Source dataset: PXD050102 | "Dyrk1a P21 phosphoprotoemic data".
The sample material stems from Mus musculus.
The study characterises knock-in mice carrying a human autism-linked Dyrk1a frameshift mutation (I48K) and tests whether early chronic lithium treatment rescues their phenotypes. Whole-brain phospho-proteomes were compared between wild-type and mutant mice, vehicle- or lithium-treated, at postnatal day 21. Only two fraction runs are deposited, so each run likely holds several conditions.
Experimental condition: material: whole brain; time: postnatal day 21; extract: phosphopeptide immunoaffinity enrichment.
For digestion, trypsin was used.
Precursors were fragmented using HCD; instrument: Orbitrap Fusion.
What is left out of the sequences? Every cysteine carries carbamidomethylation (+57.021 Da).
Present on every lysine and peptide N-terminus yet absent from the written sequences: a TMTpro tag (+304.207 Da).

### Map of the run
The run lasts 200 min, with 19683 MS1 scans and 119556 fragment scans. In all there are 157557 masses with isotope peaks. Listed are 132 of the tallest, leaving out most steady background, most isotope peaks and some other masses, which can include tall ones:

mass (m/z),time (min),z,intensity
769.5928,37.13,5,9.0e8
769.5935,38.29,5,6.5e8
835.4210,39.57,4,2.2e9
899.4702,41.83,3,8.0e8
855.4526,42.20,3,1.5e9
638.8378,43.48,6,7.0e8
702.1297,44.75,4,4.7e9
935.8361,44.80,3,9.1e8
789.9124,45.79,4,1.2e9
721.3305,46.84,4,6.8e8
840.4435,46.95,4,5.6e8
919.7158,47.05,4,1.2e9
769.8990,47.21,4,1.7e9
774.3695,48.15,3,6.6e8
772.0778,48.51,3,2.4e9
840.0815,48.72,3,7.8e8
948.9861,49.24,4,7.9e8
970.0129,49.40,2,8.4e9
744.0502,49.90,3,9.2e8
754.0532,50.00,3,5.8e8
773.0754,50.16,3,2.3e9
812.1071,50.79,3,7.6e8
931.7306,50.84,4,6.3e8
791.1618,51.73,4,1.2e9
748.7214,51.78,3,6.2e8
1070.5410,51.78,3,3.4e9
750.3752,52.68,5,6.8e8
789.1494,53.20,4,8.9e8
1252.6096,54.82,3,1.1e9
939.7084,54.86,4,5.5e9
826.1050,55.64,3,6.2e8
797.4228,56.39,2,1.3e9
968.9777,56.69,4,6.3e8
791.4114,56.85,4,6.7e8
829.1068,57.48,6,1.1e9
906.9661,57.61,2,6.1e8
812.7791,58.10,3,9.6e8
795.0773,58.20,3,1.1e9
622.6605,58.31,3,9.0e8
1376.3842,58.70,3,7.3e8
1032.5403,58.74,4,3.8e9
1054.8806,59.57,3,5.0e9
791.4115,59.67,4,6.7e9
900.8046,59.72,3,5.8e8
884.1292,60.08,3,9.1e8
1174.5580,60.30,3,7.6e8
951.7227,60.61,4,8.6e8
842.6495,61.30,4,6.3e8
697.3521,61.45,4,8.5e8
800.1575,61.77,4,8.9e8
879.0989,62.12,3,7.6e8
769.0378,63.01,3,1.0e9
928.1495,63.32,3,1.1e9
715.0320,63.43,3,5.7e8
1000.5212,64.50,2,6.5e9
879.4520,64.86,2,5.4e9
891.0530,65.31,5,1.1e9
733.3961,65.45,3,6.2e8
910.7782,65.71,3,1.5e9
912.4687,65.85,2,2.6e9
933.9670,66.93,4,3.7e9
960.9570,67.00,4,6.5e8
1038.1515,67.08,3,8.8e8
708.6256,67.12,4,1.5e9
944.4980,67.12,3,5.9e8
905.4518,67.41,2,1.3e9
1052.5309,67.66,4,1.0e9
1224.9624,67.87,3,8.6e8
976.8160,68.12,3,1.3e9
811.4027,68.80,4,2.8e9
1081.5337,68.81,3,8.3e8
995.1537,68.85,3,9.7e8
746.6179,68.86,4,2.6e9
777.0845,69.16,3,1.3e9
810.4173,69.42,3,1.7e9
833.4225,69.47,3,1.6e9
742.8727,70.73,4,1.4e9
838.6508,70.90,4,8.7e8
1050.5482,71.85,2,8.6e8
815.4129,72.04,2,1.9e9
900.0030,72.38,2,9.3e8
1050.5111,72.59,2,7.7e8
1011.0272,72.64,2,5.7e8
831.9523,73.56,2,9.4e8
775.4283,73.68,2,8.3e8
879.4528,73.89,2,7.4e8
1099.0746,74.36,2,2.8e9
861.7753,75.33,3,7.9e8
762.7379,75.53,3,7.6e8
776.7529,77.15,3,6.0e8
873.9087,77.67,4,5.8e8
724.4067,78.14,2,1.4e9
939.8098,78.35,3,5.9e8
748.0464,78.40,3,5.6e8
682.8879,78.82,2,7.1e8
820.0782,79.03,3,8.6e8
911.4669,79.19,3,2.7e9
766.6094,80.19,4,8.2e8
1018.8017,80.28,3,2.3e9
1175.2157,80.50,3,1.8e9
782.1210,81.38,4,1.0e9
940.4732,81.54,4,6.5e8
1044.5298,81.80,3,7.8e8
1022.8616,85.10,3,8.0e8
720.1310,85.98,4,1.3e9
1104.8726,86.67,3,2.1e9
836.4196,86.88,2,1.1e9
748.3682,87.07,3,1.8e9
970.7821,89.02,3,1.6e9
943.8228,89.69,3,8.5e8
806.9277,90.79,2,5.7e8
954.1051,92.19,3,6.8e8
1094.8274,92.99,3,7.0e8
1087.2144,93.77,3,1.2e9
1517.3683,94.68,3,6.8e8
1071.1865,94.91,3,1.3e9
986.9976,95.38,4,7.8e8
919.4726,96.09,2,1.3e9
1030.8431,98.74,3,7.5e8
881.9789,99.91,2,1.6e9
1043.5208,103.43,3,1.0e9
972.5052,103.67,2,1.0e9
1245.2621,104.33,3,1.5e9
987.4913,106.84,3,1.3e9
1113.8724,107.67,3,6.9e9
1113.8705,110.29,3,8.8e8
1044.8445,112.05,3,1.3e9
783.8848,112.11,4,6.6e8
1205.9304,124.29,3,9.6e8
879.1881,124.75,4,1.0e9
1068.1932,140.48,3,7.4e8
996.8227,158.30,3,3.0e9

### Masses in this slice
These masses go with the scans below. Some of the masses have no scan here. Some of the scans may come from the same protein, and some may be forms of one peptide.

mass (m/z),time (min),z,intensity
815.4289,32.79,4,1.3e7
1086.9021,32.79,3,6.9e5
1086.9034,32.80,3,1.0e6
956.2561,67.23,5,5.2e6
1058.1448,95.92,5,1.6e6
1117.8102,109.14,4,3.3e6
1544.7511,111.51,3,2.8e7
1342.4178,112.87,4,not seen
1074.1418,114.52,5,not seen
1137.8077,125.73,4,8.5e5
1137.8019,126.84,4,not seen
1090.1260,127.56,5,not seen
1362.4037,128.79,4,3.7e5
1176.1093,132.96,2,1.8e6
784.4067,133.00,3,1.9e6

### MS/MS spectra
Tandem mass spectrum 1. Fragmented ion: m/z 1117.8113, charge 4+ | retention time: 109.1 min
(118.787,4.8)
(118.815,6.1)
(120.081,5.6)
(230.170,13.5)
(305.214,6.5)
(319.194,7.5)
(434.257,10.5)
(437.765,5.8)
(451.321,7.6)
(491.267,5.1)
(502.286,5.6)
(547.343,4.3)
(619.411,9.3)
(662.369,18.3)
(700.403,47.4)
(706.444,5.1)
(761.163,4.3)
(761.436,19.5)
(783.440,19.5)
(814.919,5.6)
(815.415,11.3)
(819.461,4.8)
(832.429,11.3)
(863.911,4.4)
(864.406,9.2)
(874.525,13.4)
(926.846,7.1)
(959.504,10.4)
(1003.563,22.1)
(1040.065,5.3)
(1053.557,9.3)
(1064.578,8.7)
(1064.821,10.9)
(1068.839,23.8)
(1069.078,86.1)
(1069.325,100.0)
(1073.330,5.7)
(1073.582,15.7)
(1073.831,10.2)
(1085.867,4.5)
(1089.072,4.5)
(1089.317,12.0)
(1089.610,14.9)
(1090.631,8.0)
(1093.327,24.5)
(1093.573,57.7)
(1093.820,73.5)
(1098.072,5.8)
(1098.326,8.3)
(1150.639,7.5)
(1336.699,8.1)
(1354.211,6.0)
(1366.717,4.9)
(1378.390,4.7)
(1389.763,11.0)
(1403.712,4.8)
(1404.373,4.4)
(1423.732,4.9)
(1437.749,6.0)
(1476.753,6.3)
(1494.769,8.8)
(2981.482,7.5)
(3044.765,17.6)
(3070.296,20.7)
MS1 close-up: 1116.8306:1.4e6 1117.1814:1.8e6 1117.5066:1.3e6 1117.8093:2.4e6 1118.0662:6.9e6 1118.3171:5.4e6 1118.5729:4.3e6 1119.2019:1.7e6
Ranked matches:
1. EIDVLEFGESAPAASKENS(ph)AAPS(ph)PGRPQSASPAK [50%]
2. EIDVLEFGESAPAAS(ph)KENSAAPS(ph)PGRPQSASPAK [45%]
Source protein: Paralemmin-1 (Palm, Q9Z0P4)
Fragment matches (first sequence):
(118.787,4.8) (unknown)
(118.815,6.1) (unknown)
(120.081,5.6) (imm. F)
(230.170,13.5) (unknown)
(305.214,6.5) (tag ion)
(319.194,7.5) (unknown)
(434.257,10.5) (b(1))
(437.765,5.8) (unknown)
(451.321,7.6) (y(1))
(491.267,5.1) (unknown)
(502.286,5.6) (unknown)
(547.343,4.3) (b(2))
(619.411,9.3) (y(3))
(662.369,18.3) (b(3))
(700.403,47.4) (y(11)++)
(706.444,5.1) (y(4))
(761.163,4.3) (unknown)
(761.436,19.5) (b(4))
(783.440,19.5) (y(13)-H3PO4++)
(814.919,5.6) (unknown)
(815.415,11.3) (unknown)
(819.461,4.8) (unknown)
(832.429,11.3) (y(13)++)
(863.911,4.4) (unknown)
(864.406,9.2) (unknown)
(874.525,13.4) (b(5))
(926.846,7.1) (unknown)
(959.504,10.4) (unknown)
(1003.563,22.1) (b(6))
(1040.065,5.3) (unknown)
(1053.557,9.3) (unknown)
(1064.578,8.7) (unknown)
(1064.821,10.9) (unknown)
(1068.839,23.8) (unknown)
(1069.078,86.1) (unknown)
(1069.325,100.0) (unknown)
(1073.330,5.7) (unknown)
(1073.582,15.7) (unknown)
(1073.831,10.2) (unknown)
(1085.867,4.5) (unknown)
(1089.072,4.5) (unknown)
(1089.317,12.0) (unknown)
(1089.610,14.9) (unknown)
(1090.631,8.0) (unknown)
(1093.327,24.5) (parent-H3PO4++++)
(1093.573,57.7) (parent-H3PO4++++ 13C)
(1093.820,73.5) (parent-H3PO4++++ 13C2)
(1098.072,5.8) (unknown)
(1098.326,8.3) (unknown)
(1150.639,7.5) (b(7))
(1336.699,8.1) (b(9))
(1354.211,6.0) (b(21)-H3PO4++)
(1366.717,4.9) (unknown)
(1378.390,4.7) (unknown)
(1389.763,11.0) (unknown)
(1403.712,4.8) (unknown)
(1404.373,4.4) (unknown)
(1423.732,4.9) (b(10))
(1437.749,6.0) (unknown)
(1476.753,6.3) (b(11)-H2O)
(1494.769,8.8) (b(11))
(2981.482,7.5) (unknown)
(3044.765,17.6) (unknown)
(3070.296,20.7) (unknown)

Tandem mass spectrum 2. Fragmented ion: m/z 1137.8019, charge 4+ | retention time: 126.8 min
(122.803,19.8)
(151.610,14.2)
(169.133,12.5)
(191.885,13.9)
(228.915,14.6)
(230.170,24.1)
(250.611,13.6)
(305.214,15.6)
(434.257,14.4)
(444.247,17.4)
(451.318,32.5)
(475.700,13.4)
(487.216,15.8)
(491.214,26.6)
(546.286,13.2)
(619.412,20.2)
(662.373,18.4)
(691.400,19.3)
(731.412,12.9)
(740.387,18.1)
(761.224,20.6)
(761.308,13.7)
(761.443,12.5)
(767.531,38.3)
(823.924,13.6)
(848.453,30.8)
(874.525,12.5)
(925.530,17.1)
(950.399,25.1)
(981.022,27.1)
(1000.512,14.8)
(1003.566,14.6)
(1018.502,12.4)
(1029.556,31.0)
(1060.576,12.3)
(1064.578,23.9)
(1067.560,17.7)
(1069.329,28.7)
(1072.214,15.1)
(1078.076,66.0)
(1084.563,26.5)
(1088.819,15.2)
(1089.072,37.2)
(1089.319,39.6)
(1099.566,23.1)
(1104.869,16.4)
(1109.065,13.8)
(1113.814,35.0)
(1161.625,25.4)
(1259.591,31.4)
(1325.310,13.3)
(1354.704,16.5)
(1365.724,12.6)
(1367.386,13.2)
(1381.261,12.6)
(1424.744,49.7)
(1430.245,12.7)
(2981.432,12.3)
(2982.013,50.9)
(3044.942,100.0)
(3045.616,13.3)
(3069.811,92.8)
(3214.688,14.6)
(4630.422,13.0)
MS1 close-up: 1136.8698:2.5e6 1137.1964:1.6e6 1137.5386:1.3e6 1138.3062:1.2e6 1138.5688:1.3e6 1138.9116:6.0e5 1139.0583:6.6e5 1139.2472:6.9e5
Ranked matches:
1. EIDVLEFGES(ph)APAASKENSAAPS(ph)PGRPQSAS(ph)PAK [45%]
2. EIDVLEFGES(ph)APAAS(ph)KENSAAPSPGRPQSAS(ph)PAK [10%]
3. EIDVLEFGES(ph)APAASKENS(ph)AAPSPGRPQSAS(ph)PAK [10%]
4. EIDVLEFGES(ph)APAASKENSAAPS(ph)PGRPQS(ph)ASPAK [5%]
5. something else [30%]
Source protein: Paralemmin-1 (Palm, Q9Z0P4), if the peptide is right
Fragment matches (first sequence):
(122.803,19.8) (unknown)
(151.610,14.2) (unknown)
(169.133,12.5) (unknown)
(191.885,13.9) (unknown)
(228.915,14.6) (unknown)
(230.170,24.1) (unknown)
(250.611,13.6) (unknown)
(305.214,15.6) (tag ion)
(434.257,14.4) (b(1))
(444.247,17.4) (unknown)
(451.318,32.5) (y(1))
(475.700,13.4) (unknown)
(487.216,15.8) (unknown)
(491.214,26.6) (unknown)
(546.286,13.2) (unknown)
(619.412,20.2) (y(3))
(662.373,18.4) (b(3))
(691.400,19.3) (y(11)-H3PO4++)
(731.412,12.9) (unknown)
(740.387,18.1) (y(11)++)
(761.224,20.6) (unknown)
(761.308,13.7) (unknown)
(761.443,12.5) (b(4))
(767.531,38.3) (unknown)
(823.924,13.6) (unknown)
(848.453,30.8) (unknown)
(874.525,12.5) (b(5))
(925.530,17.1) (unknown)
(950.399,25.1) (unknown)
(981.022,27.1) (unknown)
(1000.512,14.8) (unknown)
(1003.566,14.6) (b(6))
(1018.502,12.4) (unknown)
(1029.556,31.0) (unknown)
(1060.576,12.3) (unknown)
(1064.578,23.9) (unknown)
(1067.560,17.7) (unknown)
(1069.329,28.7) (unknown)
(1072.214,15.1) (unknown)
(1078.076,66.0) (unknown)
(1084.563,26.5) (unknown)
(1088.819,15.2) (unknown)
(1089.072,37.2) (unknown)
(1089.319,39.6) (unknown)
(1099.566,23.1) (unknown)
(1104.869,16.4) (unknown)
(1109.065,13.8) (unknown)
(1113.814,35.0) (unknown)
(1161.625,25.4) (unknown)
(1259.591,31.4) (unknown)
(1325.310,13.3) (unknown)
(1354.704,16.5) (y(21)-H3PO4++)
(1365.724,12.6) (unknown)
(1367.386,13.2) (unknown)
(1381.261,12.6) (unknown)
(1424.744,49.7) (unknown)
(1430.245,12.7) (unknown)
(2981.432,12.3) (unknown)
(2982.013,50.9) (unknown)
(3044.942,100.0) (unknown)
(3045.616,13.3) (unknown)
(3069.811,92.8) (unknown)
(3214.688,14.6) (unknown)
(4630.422,13.0) (unknown)

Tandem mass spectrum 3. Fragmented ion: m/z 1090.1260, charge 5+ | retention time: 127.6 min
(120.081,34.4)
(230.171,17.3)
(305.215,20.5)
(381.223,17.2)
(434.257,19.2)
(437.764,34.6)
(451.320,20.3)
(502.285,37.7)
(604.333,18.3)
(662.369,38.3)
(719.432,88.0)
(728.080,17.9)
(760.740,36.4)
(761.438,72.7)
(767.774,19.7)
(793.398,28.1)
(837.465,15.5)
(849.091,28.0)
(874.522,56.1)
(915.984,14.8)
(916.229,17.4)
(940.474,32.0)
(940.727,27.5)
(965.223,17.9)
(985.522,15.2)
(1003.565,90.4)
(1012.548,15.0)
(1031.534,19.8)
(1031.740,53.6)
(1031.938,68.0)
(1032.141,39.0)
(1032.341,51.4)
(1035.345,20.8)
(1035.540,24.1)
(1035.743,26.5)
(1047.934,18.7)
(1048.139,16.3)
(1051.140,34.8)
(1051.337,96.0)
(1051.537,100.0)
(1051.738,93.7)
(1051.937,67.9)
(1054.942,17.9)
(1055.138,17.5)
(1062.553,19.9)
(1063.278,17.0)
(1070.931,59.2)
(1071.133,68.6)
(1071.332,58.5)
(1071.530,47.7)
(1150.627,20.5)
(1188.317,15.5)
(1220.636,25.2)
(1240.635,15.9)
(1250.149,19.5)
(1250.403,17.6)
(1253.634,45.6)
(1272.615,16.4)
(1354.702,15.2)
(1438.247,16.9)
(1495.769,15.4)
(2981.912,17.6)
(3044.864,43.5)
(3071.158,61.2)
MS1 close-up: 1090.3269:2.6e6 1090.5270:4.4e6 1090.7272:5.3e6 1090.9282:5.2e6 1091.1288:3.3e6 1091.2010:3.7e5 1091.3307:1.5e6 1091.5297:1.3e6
Ranked matches:
1. EIDVLEFGES(ph)APAASKENSAAPS(ph)PGRPQS(ph)AS(ph)PAKEEQK [30%]
2. EIDVLEFGESAPAAS(ph)KENSAAPS(ph)PGRPQS(ph)AS(ph)PAKEEQK [15%]
3. EIDVLEFGESAPAASKENS(ph)AAPS(ph)PGRPQS(ph)AS(ph)PAKEEQK [15%]
4. EIDVLEFGES(ph)APAASKENS(ph)AAPSPGRPQS(ph)AS(ph)PAKEEQK [5%]
5. something else [35%]
Source protein: Paralemmin-1 (Palm, Q9Z0P4), if the peptide is right
Fragment matches (first sequence):
(120.081,34.4) (imm. F)
(230.171,17.3) (unknown)
(305.215,20.5) (tag ion)
(381.223,17.2) (unknown)
(434.257,19.2) (b(1))
(437.764,34.6) (unknown)
(451.320,20.3) (y(1))
(502.285,37.7) (unknown)
(604.333,18.3) (unknown)
(662.369,38.3) (b(3))
(719.432,88.0) (y(7)++)
(728.080,17.9) (unknown)
(760.740,36.4) (unknown)
(761.438,72.7) (b(4))
(767.774,19.7) (unknown)
(793.398,28.1) (y(15)+++)
(837.465,15.5) (y(4))
(849.091,28.0) (unknown)
(874.522,56.1) (b(5))
(915.984,14.8) (unknown)
(916.229,17.4) (unknown)
(940.474,32.0) (unknown)
(940.727,27.5) (unknown)
(965.223,17.9) (unknown)
(985.522,15.2) (y(12)-H3PO4++)
(1003.565,90.4) (b(6))
(1012.548,15.0) (unknown)
(1031.534,19.8) (unknown)
(1031.740,53.6) (unknown)
(1031.938,68.0) (unknown)
(1032.141,39.0) (unknown)
(1032.341,51.4) (unknown)
(1035.345,20.8) (unknown)
(1035.540,24.1) (unknown)
(1035.743,26.5) (unknown)
(1047.934,18.7) (unknown)
(1048.139,16.3) (unknown)
(1051.140,34.8) (unknown)
(1051.337,96.0) (unknown)
(1051.537,100.0) (unknown)
(1051.738,93.7) (unknown)
(1051.937,67.9) (unknown)
(1054.942,17.9) (unknown)
(1055.138,17.5) (unknown)
(1062.553,19.9) (unknown)
(1063.278,17.0) (unknown)
(1070.931,59.2) (unknown)
(1071.133,68.6) (unknown)
(1071.332,58.5) (unknown)
(1071.530,47.7) (unknown)
(1150.627,20.5) (b(7))
(1188.317,15.5) (unknown)
(1220.636,25.2) (unknown)
(1240.635,15.9) (unknown)
(1250.149,19.5) (unknown)
(1250.403,17.6) (unknown)
(1253.634,45.6) (unknown)
(1272.615,16.4) (unknown)
(1354.702,15.2) (unknown)
(1438.247,16.9) (unknown)
(1495.769,15.4) (unknown)
(2981.912,17.6) (unknown)
(3044.864,43.5) (unknown)
(3071.158,61.2) (unknown)

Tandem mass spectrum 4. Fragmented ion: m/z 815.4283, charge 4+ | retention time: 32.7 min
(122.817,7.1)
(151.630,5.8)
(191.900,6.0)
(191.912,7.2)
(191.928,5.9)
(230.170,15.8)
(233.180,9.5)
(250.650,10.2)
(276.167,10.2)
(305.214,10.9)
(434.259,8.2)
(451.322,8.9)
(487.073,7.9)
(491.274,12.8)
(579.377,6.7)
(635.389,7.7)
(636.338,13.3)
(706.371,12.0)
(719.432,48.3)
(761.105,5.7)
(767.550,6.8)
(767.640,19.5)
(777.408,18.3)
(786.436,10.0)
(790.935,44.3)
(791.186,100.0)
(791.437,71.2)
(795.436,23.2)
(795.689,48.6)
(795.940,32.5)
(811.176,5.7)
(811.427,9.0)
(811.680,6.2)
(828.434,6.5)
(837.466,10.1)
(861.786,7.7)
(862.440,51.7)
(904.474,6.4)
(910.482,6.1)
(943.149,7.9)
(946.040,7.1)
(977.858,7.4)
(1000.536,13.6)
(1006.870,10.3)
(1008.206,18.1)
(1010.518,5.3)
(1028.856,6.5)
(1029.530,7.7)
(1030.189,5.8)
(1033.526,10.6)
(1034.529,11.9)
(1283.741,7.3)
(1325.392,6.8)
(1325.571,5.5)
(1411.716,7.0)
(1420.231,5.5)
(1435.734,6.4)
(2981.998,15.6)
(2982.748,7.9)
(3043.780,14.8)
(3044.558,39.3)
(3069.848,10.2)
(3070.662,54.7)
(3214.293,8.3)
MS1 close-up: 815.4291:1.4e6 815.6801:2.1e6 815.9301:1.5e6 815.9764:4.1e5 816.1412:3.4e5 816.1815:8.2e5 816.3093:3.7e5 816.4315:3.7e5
Ranked matches:
1. ENSAAPSPGRPQSAS(ph)PAKEEQK [85%]
2. ENSAAPSPGRPQS(ph)ASPAKEEQK [5%]
Source protein: Paralemmin-1 (Palm, Q9Z0P4)
Fragment matches (first sequence):
(122.817,7.1) (unknown)
(151.630,5.8) (unknown)
(191.900,6.0) (unknown)
(191.912,7.2) (unknown)
(191.928,5.9) (unknown)
(230.170,15.8) (unknown)
(233.180,9.5) (unknown)
(250.650,10.2) (unknown)
(276.167,10.2) (unknown)
(305.214,10.9) (tag ion)
(434.259,8.2) (b(1))
(451.322,8.9) (y(1))
(487.073,7.9) (unknown)
(491.274,12.8) (unknown)
(579.377,6.7) (y(2))
(635.389,7.7) (y(5)++)
(636.338,13.3) (b(10)++)
(706.371,12.0) (b(4))
(719.432,48.3) (y(7)++)
(761.105,5.7) (unknown)
(767.550,6.8) (unknown)
(767.640,19.5) (unknown)
(777.408,18.3) (b(5))
(786.436,10.0) (unknown)
(790.935,44.3) (parent-H3PO4++++)
(791.186,100.0) (parent-H3PO4++++ 13C)
(791.437,71.2) (parent-H3PO4++++ 13C2)
(795.436,23.2) (unknown)
(795.689,48.6) (unknown)
(795.940,32.5) (unknown)
(811.176,5.7) (parent-NH3++++)
(811.427,9.0) (parent-NH3++++ 13C)
(811.680,6.2) (parent-NH3++++ 13C2)
(828.434,6.5) (unknown)
(837.466,10.1) (y(4))
(861.786,7.7) (unknown)
(862.440,51.7) (b(15)-H3PO4++)
(904.474,6.4) (y(20)+++)
(910.482,6.1) (unknown)
(943.149,7.9) (unknown)
(946.040,7.1) (unknown)
(977.858,7.4) (unknown)
(1000.536,13.6) (unknown)
(1006.870,10.3) (unknown)
(1008.206,18.1) (unknown)
(1010.518,5.3) (unknown)
(1028.856,6.5) (unknown)
(1029.530,7.7) (unknown)
(1030.189,5.8) (unknown)
(1033.526,10.6) (unknown)
(1034.529,11.9) (unknown)
(1283.741,7.3) (unknown)
(1325.392,6.8) (unknown)
(1325.571,5.5) (unknown)
(1411.716,7.0) (unknown)
(1420.231,5.5) (unknown)
(1435.734,6.4) (unknown)
(2981.998,15.6) (unknown)
(2982.748,7.9) (unknown)
(3043.780,14.8) (unknown)
(3044.558,39.3) (unknown)
(3069.848,10.2) (unknown)
(3070.662,54.7) (unknown)
(3214.293,8.3) (unknown)

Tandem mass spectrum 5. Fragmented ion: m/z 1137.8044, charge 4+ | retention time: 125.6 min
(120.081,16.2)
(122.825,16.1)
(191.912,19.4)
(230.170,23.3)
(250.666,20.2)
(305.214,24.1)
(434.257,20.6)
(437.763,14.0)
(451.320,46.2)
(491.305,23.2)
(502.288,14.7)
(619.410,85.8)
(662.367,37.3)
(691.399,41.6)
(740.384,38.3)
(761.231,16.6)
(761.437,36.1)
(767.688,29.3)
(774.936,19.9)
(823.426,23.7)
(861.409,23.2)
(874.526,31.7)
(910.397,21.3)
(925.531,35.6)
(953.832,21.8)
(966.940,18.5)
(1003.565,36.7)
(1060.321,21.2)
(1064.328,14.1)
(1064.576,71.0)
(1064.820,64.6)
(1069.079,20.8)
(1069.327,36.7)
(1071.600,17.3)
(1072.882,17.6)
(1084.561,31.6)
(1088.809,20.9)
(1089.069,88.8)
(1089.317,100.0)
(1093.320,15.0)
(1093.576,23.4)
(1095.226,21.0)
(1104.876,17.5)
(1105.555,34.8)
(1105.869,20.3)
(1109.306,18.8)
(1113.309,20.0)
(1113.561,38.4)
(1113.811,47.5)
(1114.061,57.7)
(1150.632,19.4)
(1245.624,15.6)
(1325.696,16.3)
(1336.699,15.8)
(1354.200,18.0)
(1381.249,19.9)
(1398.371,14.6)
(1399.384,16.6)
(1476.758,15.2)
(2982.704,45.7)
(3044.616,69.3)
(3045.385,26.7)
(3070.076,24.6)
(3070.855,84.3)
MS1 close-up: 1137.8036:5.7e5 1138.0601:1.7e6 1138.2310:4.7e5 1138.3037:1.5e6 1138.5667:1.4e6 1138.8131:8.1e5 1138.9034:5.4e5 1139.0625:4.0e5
Ranked matches:
1. EIDVLEFGES(ph)APAASKENSAAPS(ph)PGRPQSAS(ph)PAK [30%]
2. EIDVLEFGESAPAASKENS(ph)AAPS(ph)PGRPQSAS(ph)PAK [25%]
3. EIDVLEFGESAPAAS(ph)KENSAAPS(ph)PGRPQSAS(ph)PAK [20%]
4. something else [25%]
Source protein: Paralemmin-1 (Palm, Q9Z0P4), if the peptide is right
Fragment matches (first sequence):
(120.081,16.2) (imm. F)
(122.825,16.1) (unknown)
(191.912,19.4) (unknown)
(230.170,23.3) (unknown)
(250.666,20.2) (unknown)
(305.214,24.1) (tag ion)
(434.257,20.6) (b(1))
(437.763,14.0) (unknown)
(451.320,46.2) (y(1))
(491.305,23.2) (unknown)
(502.288,14.7) (unknown)
(619.410,85.8) (y(3))
(662.367,37.3) (b(3))
(691.399,41.6) (y(11)-H3PO4++)
(740.384,38.3) (y(11)++)
(761.231,16.6) (unknown)
(761.437,36.1) (b(4))
(767.688,29.3) (unknown)
(774.936,19.9) (unknown)
(823.426,23.7) (y(13)-H3PO4++)
(861.409,23.2) (unknown)
(874.526,31.7) (b(5))
(910.397,21.3) (unknown)
(925.531,35.6) (unknown)
(953.832,21.8) (unknown)
(966.940,18.5) (unknown)
(1003.565,36.7) (b(6))
(1060.321,21.2) (unknown)
(1064.328,14.1) (unknown)
(1064.576,71.0) (unknown)
(1064.820,64.6) (unknown)
(1069.079,20.8) (unknown)
(1069.327,36.7) (unknown)
(1071.600,17.3) (unknown)
(1072.882,17.6) (unknown)
(1084.561,31.6) (unknown)
(1088.809,20.9) (unknown)
(1089.069,88.8) (unknown)
(1089.317,100.0) (unknown)
(1093.320,15.0) (unknown)
(1093.576,23.4) (unknown)
(1095.226,21.0) (unknown)
(1104.876,17.5) (unknown)
(1105.555,34.8) (unknown)
(1105.869,20.3) (unknown)
(1109.306,18.8) (unknown)
(1113.309,20.0) (parent-H3PO4++++)
(1113.561,38.4) (parent-H3PO4++++ 13C)
(1113.811,47.5) (parent-H3PO4++++ 13C2)
(1114.061,57.7) (parent-H3PO4++++ 13C3)
(1150.632,19.4) (b(7))
(1245.624,15.6) (unknown)
(1325.696,16.3) (y(9))
(1336.699,15.8) (b(9))
(1354.200,18.0) (b(21)-H3PO4++)
(1381.249,19.9) (unknown)
(1398.371,14.6) (unknown)
(1399.384,16.6) (unknown)
(1476.758,15.2) (b(11)-H3PO4)
(2982.704,45.7) (unknown)
(3044.616,69.3) (unknown)
(3045.385,26.7) (unknown)
(3070.076,24.6) (unknown)
(3070.855,84.3) (unknown)

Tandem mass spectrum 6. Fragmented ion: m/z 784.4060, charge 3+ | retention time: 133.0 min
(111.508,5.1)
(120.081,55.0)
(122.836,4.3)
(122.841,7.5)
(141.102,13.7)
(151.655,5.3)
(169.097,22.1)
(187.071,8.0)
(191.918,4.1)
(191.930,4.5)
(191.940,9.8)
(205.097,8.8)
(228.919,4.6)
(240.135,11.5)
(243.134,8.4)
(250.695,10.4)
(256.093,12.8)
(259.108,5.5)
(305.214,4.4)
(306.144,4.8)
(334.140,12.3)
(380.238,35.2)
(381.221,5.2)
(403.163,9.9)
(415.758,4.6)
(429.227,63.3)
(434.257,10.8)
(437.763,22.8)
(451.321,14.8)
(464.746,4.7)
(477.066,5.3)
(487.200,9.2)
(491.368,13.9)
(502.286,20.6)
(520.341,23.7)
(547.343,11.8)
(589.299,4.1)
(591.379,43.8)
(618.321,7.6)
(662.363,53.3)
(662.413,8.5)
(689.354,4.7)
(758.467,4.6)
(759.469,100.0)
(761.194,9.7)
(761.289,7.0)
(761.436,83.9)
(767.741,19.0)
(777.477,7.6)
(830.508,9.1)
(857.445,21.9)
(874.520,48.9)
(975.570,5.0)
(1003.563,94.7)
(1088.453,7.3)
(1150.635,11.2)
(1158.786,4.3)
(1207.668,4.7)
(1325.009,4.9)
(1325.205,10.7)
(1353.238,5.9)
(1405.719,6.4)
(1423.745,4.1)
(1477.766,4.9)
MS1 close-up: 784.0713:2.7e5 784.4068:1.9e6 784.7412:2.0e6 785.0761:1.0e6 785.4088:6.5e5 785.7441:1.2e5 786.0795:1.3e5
Ranked matches:
1. EIDVLEFGESAPAAS(ph)K [99%]
Source protein: Paralemmin-1 (Palm, Q9Z0P4)
Fragment matches:
(111.508,5.1) (unknown)
(120.081,55.0) (imm. F)
(122.836,4.3) (unknown)
(122.841,7.5) (unknown)
(141.102,13.7) (AP-CO internal)
(151.655,5.3) (unknown)
(169.097,22.1) (AP internal)
(187.071,8.0) (GE internal)
(191.918,4.1) (unknown)
(191.930,4.5) (unknown)
(191.940,9.8) (unknown)
(205.097,8.8) (FG internal)
(228.919,4.6) (unknown)
(240.135,11.5) (APA internal)
(243.134,8.4) (LE internal)
(250.695,10.4) (unknown)
(256.093,12.8) (unknown)
(259.108,5.5) (unknown)
(305.214,4.4) (tag ion)
(306.144,4.8) (unknown)
(334.140,12.3) (EFG internal)
(380.238,35.2) (y(5)-H3PO4++)
(381.221,5.2) (unknown)
(403.163,9.9) (unknown)
(415.758,4.6) (y(6)-H3PO4++)
(429.227,63.3) (y(5)++)
(434.257,10.8) (b(1))
(437.763,22.8) (unknown)
(451.321,14.8) (y(1))
(464.746,4.7) (y(6)++)
(477.066,5.3) (unknown)
(487.200,9.2) (unknown)
(491.368,13.9) (unknown)
(502.286,20.6) (unknown)
(520.341,23.7) (y(2)-H3PO4)
(547.343,11.8) (b(2))
(589.299,4.1) (unknown)
(591.379,43.8) (y(3)-H3PO4)
(618.321,7.6) (y(2))
(662.363,53.3) (b(3))
(662.413,8.5) (y(4)-H3PO4)
(689.354,4.7) (y(3))
(758.467,4.6) (unknown)
(759.469,100.0) (y(5)-H3PO4)
(761.194,9.7) (unknown)
(761.289,7.0) (unknown)
(761.436,83.9) (b(4))
(767.741,19.0) (unknown)
(777.477,7.6) (unknown)
(830.508,9.1) (y(6)-H3PO4)
(857.445,21.9) (y(5))
(874.520,48.9) (b(5))
(975.570,5.0) (a(6))
(1003.563,94.7) (b(6))
(1088.453,7.3) (unknown)
(1150.635,11.2) (b(7))
(1158.786,4.3) (unknown)
(1207.668,4.7) (b(8))
(1325.009,4.9) (unknown)
(1325.205,10.7) (unknown)
(1353.238,5.9) (unknown)
(1405.719,6.4) (b(10)-H2O)
(1423.745,4.1) (b(10))
(1477.766,4.9) (unknown)

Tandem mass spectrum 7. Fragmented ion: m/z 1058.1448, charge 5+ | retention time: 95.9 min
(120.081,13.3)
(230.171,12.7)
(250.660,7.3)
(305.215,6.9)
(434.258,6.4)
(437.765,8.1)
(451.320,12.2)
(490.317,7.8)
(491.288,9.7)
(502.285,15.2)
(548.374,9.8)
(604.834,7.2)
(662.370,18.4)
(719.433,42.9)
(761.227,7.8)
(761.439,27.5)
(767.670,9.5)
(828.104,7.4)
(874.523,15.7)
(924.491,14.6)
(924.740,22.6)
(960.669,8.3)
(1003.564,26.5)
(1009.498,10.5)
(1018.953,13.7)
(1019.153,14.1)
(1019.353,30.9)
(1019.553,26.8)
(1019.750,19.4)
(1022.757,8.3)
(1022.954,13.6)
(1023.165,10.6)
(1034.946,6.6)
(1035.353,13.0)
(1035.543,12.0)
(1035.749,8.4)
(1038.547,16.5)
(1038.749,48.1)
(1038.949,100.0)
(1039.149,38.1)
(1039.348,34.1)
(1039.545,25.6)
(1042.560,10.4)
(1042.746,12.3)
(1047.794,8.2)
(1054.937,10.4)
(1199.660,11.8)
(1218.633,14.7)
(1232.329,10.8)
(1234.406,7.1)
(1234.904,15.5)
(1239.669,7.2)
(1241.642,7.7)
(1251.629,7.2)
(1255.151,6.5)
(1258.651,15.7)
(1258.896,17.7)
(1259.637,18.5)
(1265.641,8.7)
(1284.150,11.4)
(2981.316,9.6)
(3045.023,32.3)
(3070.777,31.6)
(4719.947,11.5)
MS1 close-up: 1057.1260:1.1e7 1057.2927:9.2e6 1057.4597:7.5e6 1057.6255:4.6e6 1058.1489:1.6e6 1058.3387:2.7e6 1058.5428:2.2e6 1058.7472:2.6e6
Ranked matches:
1. EIDVLEFGES(ph)APAASKENSAAPSPGRPQSAS(ph)PAKEEQK [15%]
2. EIDVLEFGESAPAAS(ph)KENSAAPSPGRPQSAS(ph)PAKEEQK [10%]
3. EIDVLEFGES(ph)APAASKENSAAPS(ph)PGRPQSASPAKEEQK [5%]
4. EIDVLEFGESAPAASKENSAAPS(ph)PGRPQSAS(ph)PAKEEQK [5%]
5. something else [65%]
Source protein: Paralemmin-1 (Palm, Q9Z0P4), if the peptide is right
Fragment matches (first sequence):
(120.081,13.3) (imm. F)
(230.171,12.7) (unknown)
(250.660,7.3) (unknown)
(305.215,6.9) (tag ion)
(434.258,6.4) (b(1))
(437.765,8.1) (unknown)
(451.320,12.2) (y(1))
(490.317,7.8) (unknown)
(491.288,9.7) (unknown)
(502.285,15.2) (unknown)
(548.374,9.8) (unknown)
(604.834,7.2) (unknown)
(662.370,18.4) (b(3))
(719.433,42.9) (y(7)++)
(761.227,7.8) (unknown)
(761.439,27.5) (b(4))
(767.670,9.5) (unknown)
(828.104,7.4) (y(17)+++)
(874.523,15.7) (b(5))
(924.491,14.6) (unknown)
(924.740,22.6) (unknown)
(960.669,8.3) (unknown)
(1003.564,26.5) (b(6))
(1009.498,10.5) (unknown)
(1018.953,13.7) (unknown)
(1019.153,14.1) (unknown)
(1019.353,30.9) (unknown)
(1019.553,26.8) (unknown)
(1019.750,19.4) (unknown)
(1022.757,8.3) (unknown)
(1022.954,13.6) (unknown)
(1023.165,10.6) (unknown)
(1034.946,6.6) (unknown)
(1035.353,13.0) (unknown)
(1035.543,12.0) (unknown)
(1035.749,8.4) (unknown)
(1038.547,16.5) (parent-H3PO4^5)
(1038.749,48.1) (parent-H3PO4^5 13C)
(1038.949,100.0) (parent-H3PO4^5 13C2)
(1039.149,38.1) (parent-H3PO4^5 13C3)
(1039.348,34.1) (unknown)
(1039.545,25.6) (unknown)
(1042.560,10.4) (unknown)
(1042.746,12.3) (unknown)
(1047.794,8.2) (unknown)
(1054.937,10.4) (unknown)
(1199.660,11.8) (unknown)
(1218.633,14.7) (unknown)
(1232.329,10.8) (unknown)
(1234.406,7.1) (unknown)
(1234.904,15.5) (unknown)
(1239.669,7.2) (unknown)
(1241.642,7.7) (unknown)
(1251.629,7.2) (unknown)
(1255.151,6.5) (unknown)
(1258.651,15.7) (unknown)
(1258.896,17.7) (unknown)
(1259.637,18.5) (unknown)
(1265.641,8.7) (unknown)
(1284.150,11.4) (unknown)
(2981.316,9.6) (unknown)
(3045.023,32.3) (unknown)
(3070.777,31.6) (unknown)
(4719.947,11.5) (unknown)

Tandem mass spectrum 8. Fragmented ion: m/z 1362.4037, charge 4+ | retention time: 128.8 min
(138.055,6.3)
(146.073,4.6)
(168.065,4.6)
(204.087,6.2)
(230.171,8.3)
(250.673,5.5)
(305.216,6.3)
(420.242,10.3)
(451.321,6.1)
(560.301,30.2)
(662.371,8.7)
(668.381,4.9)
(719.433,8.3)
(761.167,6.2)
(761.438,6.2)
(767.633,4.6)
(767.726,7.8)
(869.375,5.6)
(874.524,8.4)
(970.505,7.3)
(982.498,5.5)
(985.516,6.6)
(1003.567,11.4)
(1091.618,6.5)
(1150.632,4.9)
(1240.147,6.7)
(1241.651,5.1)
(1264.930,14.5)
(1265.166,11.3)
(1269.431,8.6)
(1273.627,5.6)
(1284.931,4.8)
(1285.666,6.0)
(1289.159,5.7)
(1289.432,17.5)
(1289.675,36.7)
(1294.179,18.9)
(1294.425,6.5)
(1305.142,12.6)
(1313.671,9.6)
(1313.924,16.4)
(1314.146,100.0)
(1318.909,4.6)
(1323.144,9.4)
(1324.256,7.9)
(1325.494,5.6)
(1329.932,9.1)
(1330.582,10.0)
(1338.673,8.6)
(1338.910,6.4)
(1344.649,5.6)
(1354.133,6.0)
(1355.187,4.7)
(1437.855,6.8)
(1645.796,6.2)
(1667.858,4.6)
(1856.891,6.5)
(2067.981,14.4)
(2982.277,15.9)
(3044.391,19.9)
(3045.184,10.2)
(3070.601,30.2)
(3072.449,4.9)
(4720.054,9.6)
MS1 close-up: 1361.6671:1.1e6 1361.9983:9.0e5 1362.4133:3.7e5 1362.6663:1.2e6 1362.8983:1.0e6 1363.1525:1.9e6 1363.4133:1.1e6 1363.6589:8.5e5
Ranked matches:
1. EIDVLEFGES(ph)APAASKENSAAPS(ph)PGRPQS(ph)AS(ph)PAKEEQK [10%]
2. EIDVLEFGESAPAAS(ph)KENSAAPS(ph)PGRPQS(ph)AS(ph)PAKEEQK [10%]
3. EIDVLEFGESAPAASKENS(ph)AAPS(ph)PGRPQS(ph)AS(ph)PAKEEQK [10%]
4. EIDVLEFGES(ph)APAAS(ph)KENSAAPSPGRPQS(ph)AS(ph)PAKEEQK [5%]
5. something else [65%]
Source protein: Paralemmin-1 (Palm, Q9Z0P4), if the peptide is right
Fragment matches (first sequence):
(138.055,6.3) (unknown)
(146.073,4.6) (unknown)
(168.065,4.6) (unknown)
(204.087,6.2) (unknown)
(230.171,8.3) (unknown)
(250.673,5.5) (unknown)
(305.216,6.3) (tag ion)
(420.242,10.3) (unknown)
(451.321,6.1) (y(1))
(560.301,30.2) (unknown)
(662.371,8.7) (b(3))
(668.381,4.9) (unknown)
(719.433,8.3) (y(7)++)
(761.167,6.2) (unknown)
(761.438,6.2) (b(4))
(767.633,4.6) (unknown)
(767.726,7.8) (unknown)
(869.375,5.6) (unknown)
(874.524,8.4) (b(5))
(970.505,7.3) (unknown)
(982.498,5.5) (unknown)
(985.516,6.6) (y(12)-H3PO4++)
(1003.567,11.4) (b(6))
(1091.618,6.5) (unknown)
(1150.632,4.9) (b(7))
(1240.147,6.7) (unknown)
(1241.651,5.1) (unknown)
(1264.930,14.5) (unknown)
(1265.166,11.3) (unknown)
(1269.431,8.6) (unknown)
(1273.627,5.6) (unknown)
(1284.931,4.8) (unknown)
(1285.666,6.0) (unknown)
(1289.159,5.7) (unknown)
(1289.432,17.5) (unknown)
(1289.675,36.7) (unknown)
(1294.179,18.9) (unknown)
(1294.425,6.5) (unknown)
(1305.142,12.6) (unknown)
(1313.671,9.6) (unknown)
(1313.924,16.4) (unknown)
(1314.146,100.0) (unknown)
(1318.909,4.6) (unknown)
(1323.144,9.4) (b(19)-H2O++)
(1324.256,7.9) (unknown)
(1325.494,5.6) (unknown)
(1329.932,9.1) (unknown)
(1330.582,10.0) (unknown)
(1338.673,8.6) (unknown)
(1338.910,6.4) (unknown)
(1344.649,5.6) (unknown)
(1354.133,6.0) (unknown)
(1355.187,4.7) (unknown)
(1437.855,6.8) (y(7))
(1645.796,6.2) (unknown)
(1667.858,4.6) (unknown)
(1856.891,6.5) (unknown)
(2067.981,14.4) (unknown)
(2982.277,15.9) (unknown)
(3044.391,19.9) (unknown)
(3045.184,10.2) (unknown)
(3070.601,30.2) (unknown)
(3072.449,4.9) (unknown)
(4720.054,9.6) (unknown)

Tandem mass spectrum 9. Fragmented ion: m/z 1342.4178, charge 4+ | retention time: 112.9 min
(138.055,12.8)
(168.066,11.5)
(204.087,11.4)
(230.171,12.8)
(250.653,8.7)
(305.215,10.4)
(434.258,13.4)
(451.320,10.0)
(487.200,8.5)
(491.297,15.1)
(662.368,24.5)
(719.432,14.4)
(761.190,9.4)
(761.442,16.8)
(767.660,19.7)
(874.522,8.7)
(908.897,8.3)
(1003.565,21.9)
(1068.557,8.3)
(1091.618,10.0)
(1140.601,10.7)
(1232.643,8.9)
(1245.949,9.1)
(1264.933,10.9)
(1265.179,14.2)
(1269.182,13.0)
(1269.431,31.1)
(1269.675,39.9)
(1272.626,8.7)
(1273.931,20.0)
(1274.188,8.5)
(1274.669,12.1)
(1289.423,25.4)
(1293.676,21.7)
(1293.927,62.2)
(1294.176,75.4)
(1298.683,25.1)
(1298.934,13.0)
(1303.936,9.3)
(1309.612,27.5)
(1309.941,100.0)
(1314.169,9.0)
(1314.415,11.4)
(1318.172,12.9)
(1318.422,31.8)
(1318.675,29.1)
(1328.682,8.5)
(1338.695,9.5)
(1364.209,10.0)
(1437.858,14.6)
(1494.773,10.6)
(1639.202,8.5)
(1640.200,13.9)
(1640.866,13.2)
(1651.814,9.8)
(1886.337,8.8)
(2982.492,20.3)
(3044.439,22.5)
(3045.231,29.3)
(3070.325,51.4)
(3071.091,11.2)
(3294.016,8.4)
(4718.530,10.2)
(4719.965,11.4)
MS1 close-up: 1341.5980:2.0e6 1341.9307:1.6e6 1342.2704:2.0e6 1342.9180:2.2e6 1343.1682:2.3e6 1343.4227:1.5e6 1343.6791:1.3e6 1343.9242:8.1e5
Against scan 4, the neutral mass is about 2107.96 Da heavier. The peaks in common include that scan's b(1), y(1) and y(7)++.
Ranked matches:
1. EIDVLEFGESAPAASKENSAAPS(ph)PGRPQS(ph)AS(ph)PAKEEQK [55%]
2. EIDVLEFGESAPAAS(ph)KENSAAPSPGRPQS(ph)AS(ph)PAKEEQK [10%]
3. EIDVLEFGESAPAASKENS(ph)AAPSPGRPQS(ph)AS(ph)PAKEEQK [10%]
4. something else [25%]
Source protein: Paralemmin-1 (Palm, Q9Z0P4), if the peptide is right
Fragment matches (first sequence):
(138.055,12.8) (unknown)
(168.066,11.5) (unknown)
(204.087,11.4) (unknown)
(230.171,12.8) (unknown)
(250.653,8.7) (unknown)
(305.215,10.4) (tag ion)
(434.258,13.4) (b(1))
(451.320,10.0) (y(1))
(487.200,8.5) (unknown)
(491.297,15.1) (unknown)
(662.368,24.5) (b(3))
(719.432,14.4) (y(7)++)
(761.190,9.4) (unknown)
(761.442,16.8) (b(4))
(767.660,19.7) (unknown)
(874.522,8.7) (b(5))
(908.897,8.3) (unknown)
(1003.565,21.9) (b(6))
(1068.557,8.3) (unknown)
(1091.618,10.0) (unknown)
(1140.601,10.7) (y(15)-H3PO4++)
(1232.643,8.9) (unknown)
(1245.949,9.1) (unknown)
(1264.933,10.9) (unknown)
(1265.179,14.2) (unknown)
(1269.182,13.0) (unknown)
(1269.431,31.1) (unknown)
(1269.675,39.9) (unknown)
(1272.626,8.7) (y(17)-H3PO4++)
(1273.931,20.0) (unknown)
(1274.188,8.5) (unknown)
(1274.669,12.1) (unknown)
(1289.423,25.4) (unknown)
(1293.676,21.7) (unknown)
(1293.927,62.2) (unknown)
(1294.176,75.4) (unknown)
(1298.683,25.1) (unknown)
(1298.934,13.0) (unknown)
(1303.936,9.3) (unknown)
(1309.612,27.5) (unknown)
(1309.941,100.0) (unknown)
(1314.169,9.0) (unknown)
(1314.415,11.4) (unknown)
(1318.172,12.9) (unknown)
(1318.422,31.8) (unknown)
(1318.675,29.1) (b(9)-H2O)
(1328.682,8.5) (unknown)
(1338.695,9.5) (unknown)
(1364.209,10.0) (unknown)
(1437.858,14.6) (y(7))
(1494.773,10.6) (b(11))
(1639.202,8.5) (unknown)
(1640.200,13.9) (unknown)
(1640.866,13.2) (unknown)
(1651.814,9.8) (unknown)
(1886.337,8.8) (unknown)
(2982.492,20.3) (unknown)
(3044.439,22.5) (unknown)
(3045.231,29.3) (unknown)
(3070.325,51.4) (unknown)
(3071.091,11.2) (unknown)
(3294.016,8.4) (unknown)
(4718.530,10.2) (unknown)
(4719.965,11.4) (unknown)

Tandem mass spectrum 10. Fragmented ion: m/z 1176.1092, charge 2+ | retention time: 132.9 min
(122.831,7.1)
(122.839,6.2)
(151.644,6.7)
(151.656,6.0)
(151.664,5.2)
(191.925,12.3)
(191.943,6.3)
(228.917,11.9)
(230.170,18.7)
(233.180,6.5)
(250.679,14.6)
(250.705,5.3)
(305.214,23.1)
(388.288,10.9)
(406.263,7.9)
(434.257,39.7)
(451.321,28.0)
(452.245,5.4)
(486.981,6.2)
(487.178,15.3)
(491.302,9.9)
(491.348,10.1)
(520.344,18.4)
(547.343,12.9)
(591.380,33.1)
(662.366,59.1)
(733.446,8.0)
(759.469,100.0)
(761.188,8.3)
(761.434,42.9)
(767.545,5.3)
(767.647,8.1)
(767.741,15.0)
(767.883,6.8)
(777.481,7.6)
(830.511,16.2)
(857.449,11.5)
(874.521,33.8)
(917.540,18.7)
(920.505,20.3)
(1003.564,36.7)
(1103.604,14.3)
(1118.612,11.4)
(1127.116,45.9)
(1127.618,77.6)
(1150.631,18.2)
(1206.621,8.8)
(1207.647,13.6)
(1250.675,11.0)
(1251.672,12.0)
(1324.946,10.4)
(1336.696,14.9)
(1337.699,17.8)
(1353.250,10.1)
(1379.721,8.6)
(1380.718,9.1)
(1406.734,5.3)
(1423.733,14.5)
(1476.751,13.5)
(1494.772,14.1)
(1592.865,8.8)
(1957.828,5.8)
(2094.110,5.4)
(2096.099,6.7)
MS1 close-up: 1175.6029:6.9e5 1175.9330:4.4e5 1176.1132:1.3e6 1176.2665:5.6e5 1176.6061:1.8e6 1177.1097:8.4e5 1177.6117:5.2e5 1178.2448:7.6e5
The same neutral mass as scan 6, in a different charge state and at about the same time. Shared peaks include scan 6's b(4), b(5), b(6), b(7), b(8), b(10), y(1) and y(5).
Ranked matches:
1. EIDVLEFGESAPAAS(ph)K [99%]
Source protein: Paralemmin-1 (Palm, Q9Z0P4)
Fragment matches:
(122.831,7.1) (unknown)
(122.839,6.2) (unknown)
(151.644,6.7) (unknown)
(151.656,6.0) (unknown)
(151.664,5.2) (unknown)
(191.925,12.3) (unknown)
(191.943,6.3) (unknown)
(228.917,11.9) (unknown)
(230.170,18.7) (unknown)
(233.180,6.5) (unknown)
(250.679,14.6) (unknown)
(250.705,5.3) (unknown)
(305.214,23.1) (tag ion)
(388.288,10.9) (unknown)
(406.263,7.9) (a(1))
(434.257,39.7) (b(1))
(451.321,28.0) (y(1))
(452.245,5.4) (unknown)
(486.981,6.2) (unknown)
(487.178,15.3) (unknown)
(491.302,9.9) (unknown)
(491.348,10.1) (unknown)
(520.344,18.4) (y(2)-H3PO4)
(547.343,12.9) (b(2))
(591.380,33.1) (y(3)-H3PO4)
(662.366,59.1) (b(3))
(733.446,8.0) (a(4))
(759.469,100.0) (y(5)-H3PO4)
(761.188,8.3) (unknown)
(761.434,42.9) (b(4))
(767.545,5.3) (unknown)
(767.647,8.1) (unknown)
(767.741,15.0) (unknown)
(767.883,6.8) (unknown)
(777.481,7.6) (unknown)
(830.511,16.2) (y(6)-H3PO4)
(857.449,11.5) (y(5))
(874.521,33.8) (b(5))
(917.540,18.7) (y(7)-H3PO4)
(920.505,20.3) (unknown)
(1003.564,36.7) (b(6))
(1103.604,14.3) (y(9)-H3PO4)
(1118.612,11.4) (unknown)
(1127.116,45.9) (parent-H3PO4++)
(1127.618,77.6) (parent-H3PO4++ 13C)
(1150.631,18.2) (b(7))
(1206.621,8.8) (unknown)
(1207.647,13.6) (b(8))
(1250.675,11.0) (y(10)-H3PO4)
(1251.672,12.0) (y(10)-H3PO4 13C)
(1324.946,10.4) (unknown)
(1336.696,14.9) (b(9))
(1337.699,17.8) (b(9) 13C)
(1353.250,10.1) (unknown)
(1379.721,8.6) (y(11)-H3PO4)
(1380.718,9.1) (y(11)-H3PO4 13C)
(1406.734,5.3) (unknown)
(1423.733,14.5) (b(10))
(1476.751,13.5) (b(11)-H2O)
(1494.772,14.1) (b(11))
(1592.865,8.8) (unknown)
(1957.828,5.8) (unknown)
(2094.110,5.4) (unknown)
(2096.099,6.7) (unknown)

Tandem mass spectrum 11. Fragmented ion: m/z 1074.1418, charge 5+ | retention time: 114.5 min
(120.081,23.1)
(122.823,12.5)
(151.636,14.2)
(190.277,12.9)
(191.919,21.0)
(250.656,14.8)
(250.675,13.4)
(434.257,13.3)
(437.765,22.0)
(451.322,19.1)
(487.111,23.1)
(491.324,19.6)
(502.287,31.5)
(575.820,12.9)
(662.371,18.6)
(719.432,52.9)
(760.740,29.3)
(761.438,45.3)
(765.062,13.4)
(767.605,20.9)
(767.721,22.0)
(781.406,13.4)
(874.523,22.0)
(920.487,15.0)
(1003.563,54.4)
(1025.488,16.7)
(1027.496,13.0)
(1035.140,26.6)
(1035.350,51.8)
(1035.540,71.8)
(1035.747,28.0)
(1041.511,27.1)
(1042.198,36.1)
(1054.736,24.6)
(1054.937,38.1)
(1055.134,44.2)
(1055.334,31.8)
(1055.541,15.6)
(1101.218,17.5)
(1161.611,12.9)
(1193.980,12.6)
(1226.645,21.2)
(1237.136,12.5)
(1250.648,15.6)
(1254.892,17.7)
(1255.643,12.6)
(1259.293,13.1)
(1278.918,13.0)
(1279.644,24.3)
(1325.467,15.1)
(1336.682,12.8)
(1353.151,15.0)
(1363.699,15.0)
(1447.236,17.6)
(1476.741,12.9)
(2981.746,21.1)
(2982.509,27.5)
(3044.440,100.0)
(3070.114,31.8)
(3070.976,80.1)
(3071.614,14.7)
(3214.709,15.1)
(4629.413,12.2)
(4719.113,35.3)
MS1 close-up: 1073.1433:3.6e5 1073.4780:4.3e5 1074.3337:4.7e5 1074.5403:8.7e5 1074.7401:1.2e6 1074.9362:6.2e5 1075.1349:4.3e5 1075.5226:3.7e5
Ranked matches:
1. EIDVLEFGES(ph)APAASKENSAAPS(ph)PGRPQSAS(ph)PAKEEQK [10%]
2. EIDVLEFGESAPAAS(ph)KENSAAPS(ph)PGRPQSAS(ph)PAKEEQK [5%]
3. EIDVLEFGESAPAASKENS(ph)AAPS(ph)PGRPQSAS(ph)PAKEEQK [5%]
4. EIDVLEFGESAPAASKENSAAPS(ph)PGRPQS(ph)AS(ph)PAKEEQK [5%]
5. something else [75%]
Source protein: Paralemmin-1 (Palm, Q9Z0P4), if the peptide is right
Fragment matches (first sequence):
(120.081,23.1) (imm. F)
(122.823,12.5) (unknown)
(151.636,14.2) (unknown)
(190.277,12.9) (unknown)
(191.919,21.0) (unknown)
(250.656,14.8) (unknown)
(250.675,13.4) (unknown)
(434.257,13.3) (b(1))
(437.765,22.0) (unknown)
(451.322,19.1) (y(1))
(487.111,23.1) (unknown)
(491.324,19.6) (unknown)
(502.287,31.5) (unknown)
(575.820,12.9) (unknown)
(662.371,18.6) (b(3))
(719.432,52.9) (y(7)++)
(760.740,29.3) (unknown)
(761.438,45.3) (b(4))
(765.062,13.4) (unknown)
(767.605,20.9) (unknown)
(767.721,22.0) (unknown)
(781.406,13.4) (unknown)
(874.523,22.0) (b(5))
(920.487,15.0) (unknown)
(1003.563,54.4) (b(6))
(1025.488,16.7) (unknown)
(1027.496,13.0) (unknown)
(1035.140,26.6) (unknown)
(1035.350,51.8) (unknown)
(1035.540,71.8) (unknown)
(1035.747,28.0) (unknown)
(1041.511,27.1) (unknown)
(1042.198,36.1) (unknown)
(1054.736,24.6) (unknown)
(1054.937,38.1) (unknown)
(1055.134,44.2) (unknown)
(1055.334,31.8) (unknown)
(1055.541,15.6) (unknown)
(1101.218,17.5) (unknown)
(1161.611,12.9) (unknown)
(1193.980,12.6) (unknown)
(1226.645,21.2) (unknown)
(1237.136,12.5) (unknown)
(1250.648,15.6) (unknown)
(1254.892,17.7) (unknown)
(1255.643,12.6) (unknown)
(1259.293,13.1) (unknown)
(1278.918,13.0) (unknown)
(1279.644,24.3) (b(18)-H2O++)
(1325.467,15.1) (unknown)
(1336.682,12.8) (unknown)
(1353.151,15.0) (unknown)
(1363.699,15.0) (unknown)
(1447.236,17.6) (unknown)
(1476.741,12.9) (b(11)-H3PO4)
(2981.746,21.1) (unknown)
(2982.509,27.5) (unknown)
(3044.440,100.0) (unknown)
(3070.114,31.8) (unknown)
(3070.976,80.1) (unknown)
(3071.614,14.7) (unknown)
(3214.709,15.1) (unknown)
(4629.413,12.2) (unknown)
(4719.113,35.3) (unknown)

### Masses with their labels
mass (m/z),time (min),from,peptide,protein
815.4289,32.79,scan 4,ENSAAPSPGRPQSAS(ph)PAKEEQK (site uncertain),Palm
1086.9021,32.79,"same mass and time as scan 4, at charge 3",ENSAAPSPGRPQSAS(ph)PAKEEQK (site uncertain),Palm
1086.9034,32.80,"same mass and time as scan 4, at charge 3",ENSAAPSPGRPQSAS(ph)PAKEEQK (site uncertain),Palm
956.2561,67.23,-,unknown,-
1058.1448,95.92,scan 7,EIDVLEFGES(ph)APAASKENSAAPSPGRPQSAS(ph)PAKEEQK (only a guess),"Palm, if the peptide is right"
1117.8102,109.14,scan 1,EIDVLEFGESAPAASKENS(ph)AAPS(ph)PGRPQSASPAK (site uncertain),Palm
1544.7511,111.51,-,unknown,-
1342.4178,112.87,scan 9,EIDVLEFGESAPAASKENSAAPS(ph)PGRPQS(ph)AS(ph)PAKEEQK (uncertain),"Palm, if the peptide is right"
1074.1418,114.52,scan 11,EIDVLEFGES(ph)APAASKENSAAPS(ph)PGRPQSAS(ph)PAKEEQK (only a guess),"Palm, if the peptide is right"
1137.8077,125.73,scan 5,EIDVLEFGES(ph)APAASKENSAAPS(ph)PGRPQSAS(ph)PAK (only a guess),"Palm, if the peptide is right"
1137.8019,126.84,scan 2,EIDVLEFGES(ph)APAASKENSAAPS(ph)PGRPQSAS(ph)PAK (only a guess),"Palm, if the peptide is right"
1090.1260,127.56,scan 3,EIDVLEFGES(ph)APAASKENSAAPS(ph)PGRPQS(ph)AS(ph)PAKEEQK (only a guess),"Palm, if the peptide is right"
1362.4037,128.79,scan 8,EIDVLEFGES(ph)APAASKENSAAPS(ph)PGRPQS(ph)AS(ph)PAKEEQK (only a guess),"Palm, if the peptide is right"
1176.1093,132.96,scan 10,EIDVLEFGESAPAAS(ph)K,Palm
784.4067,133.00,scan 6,EIDVLEFGESAPAAS(ph)K,Palm

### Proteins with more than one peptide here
- Scans 1, 4, 6 and 10: 3 peptides of Paralemmin-1 (Palm, Q9Z0P4). These scans cover residues 94-131 of its 383 residues. Scans 2, 3, 5, 7, 8, 9 and 11 may belong here too.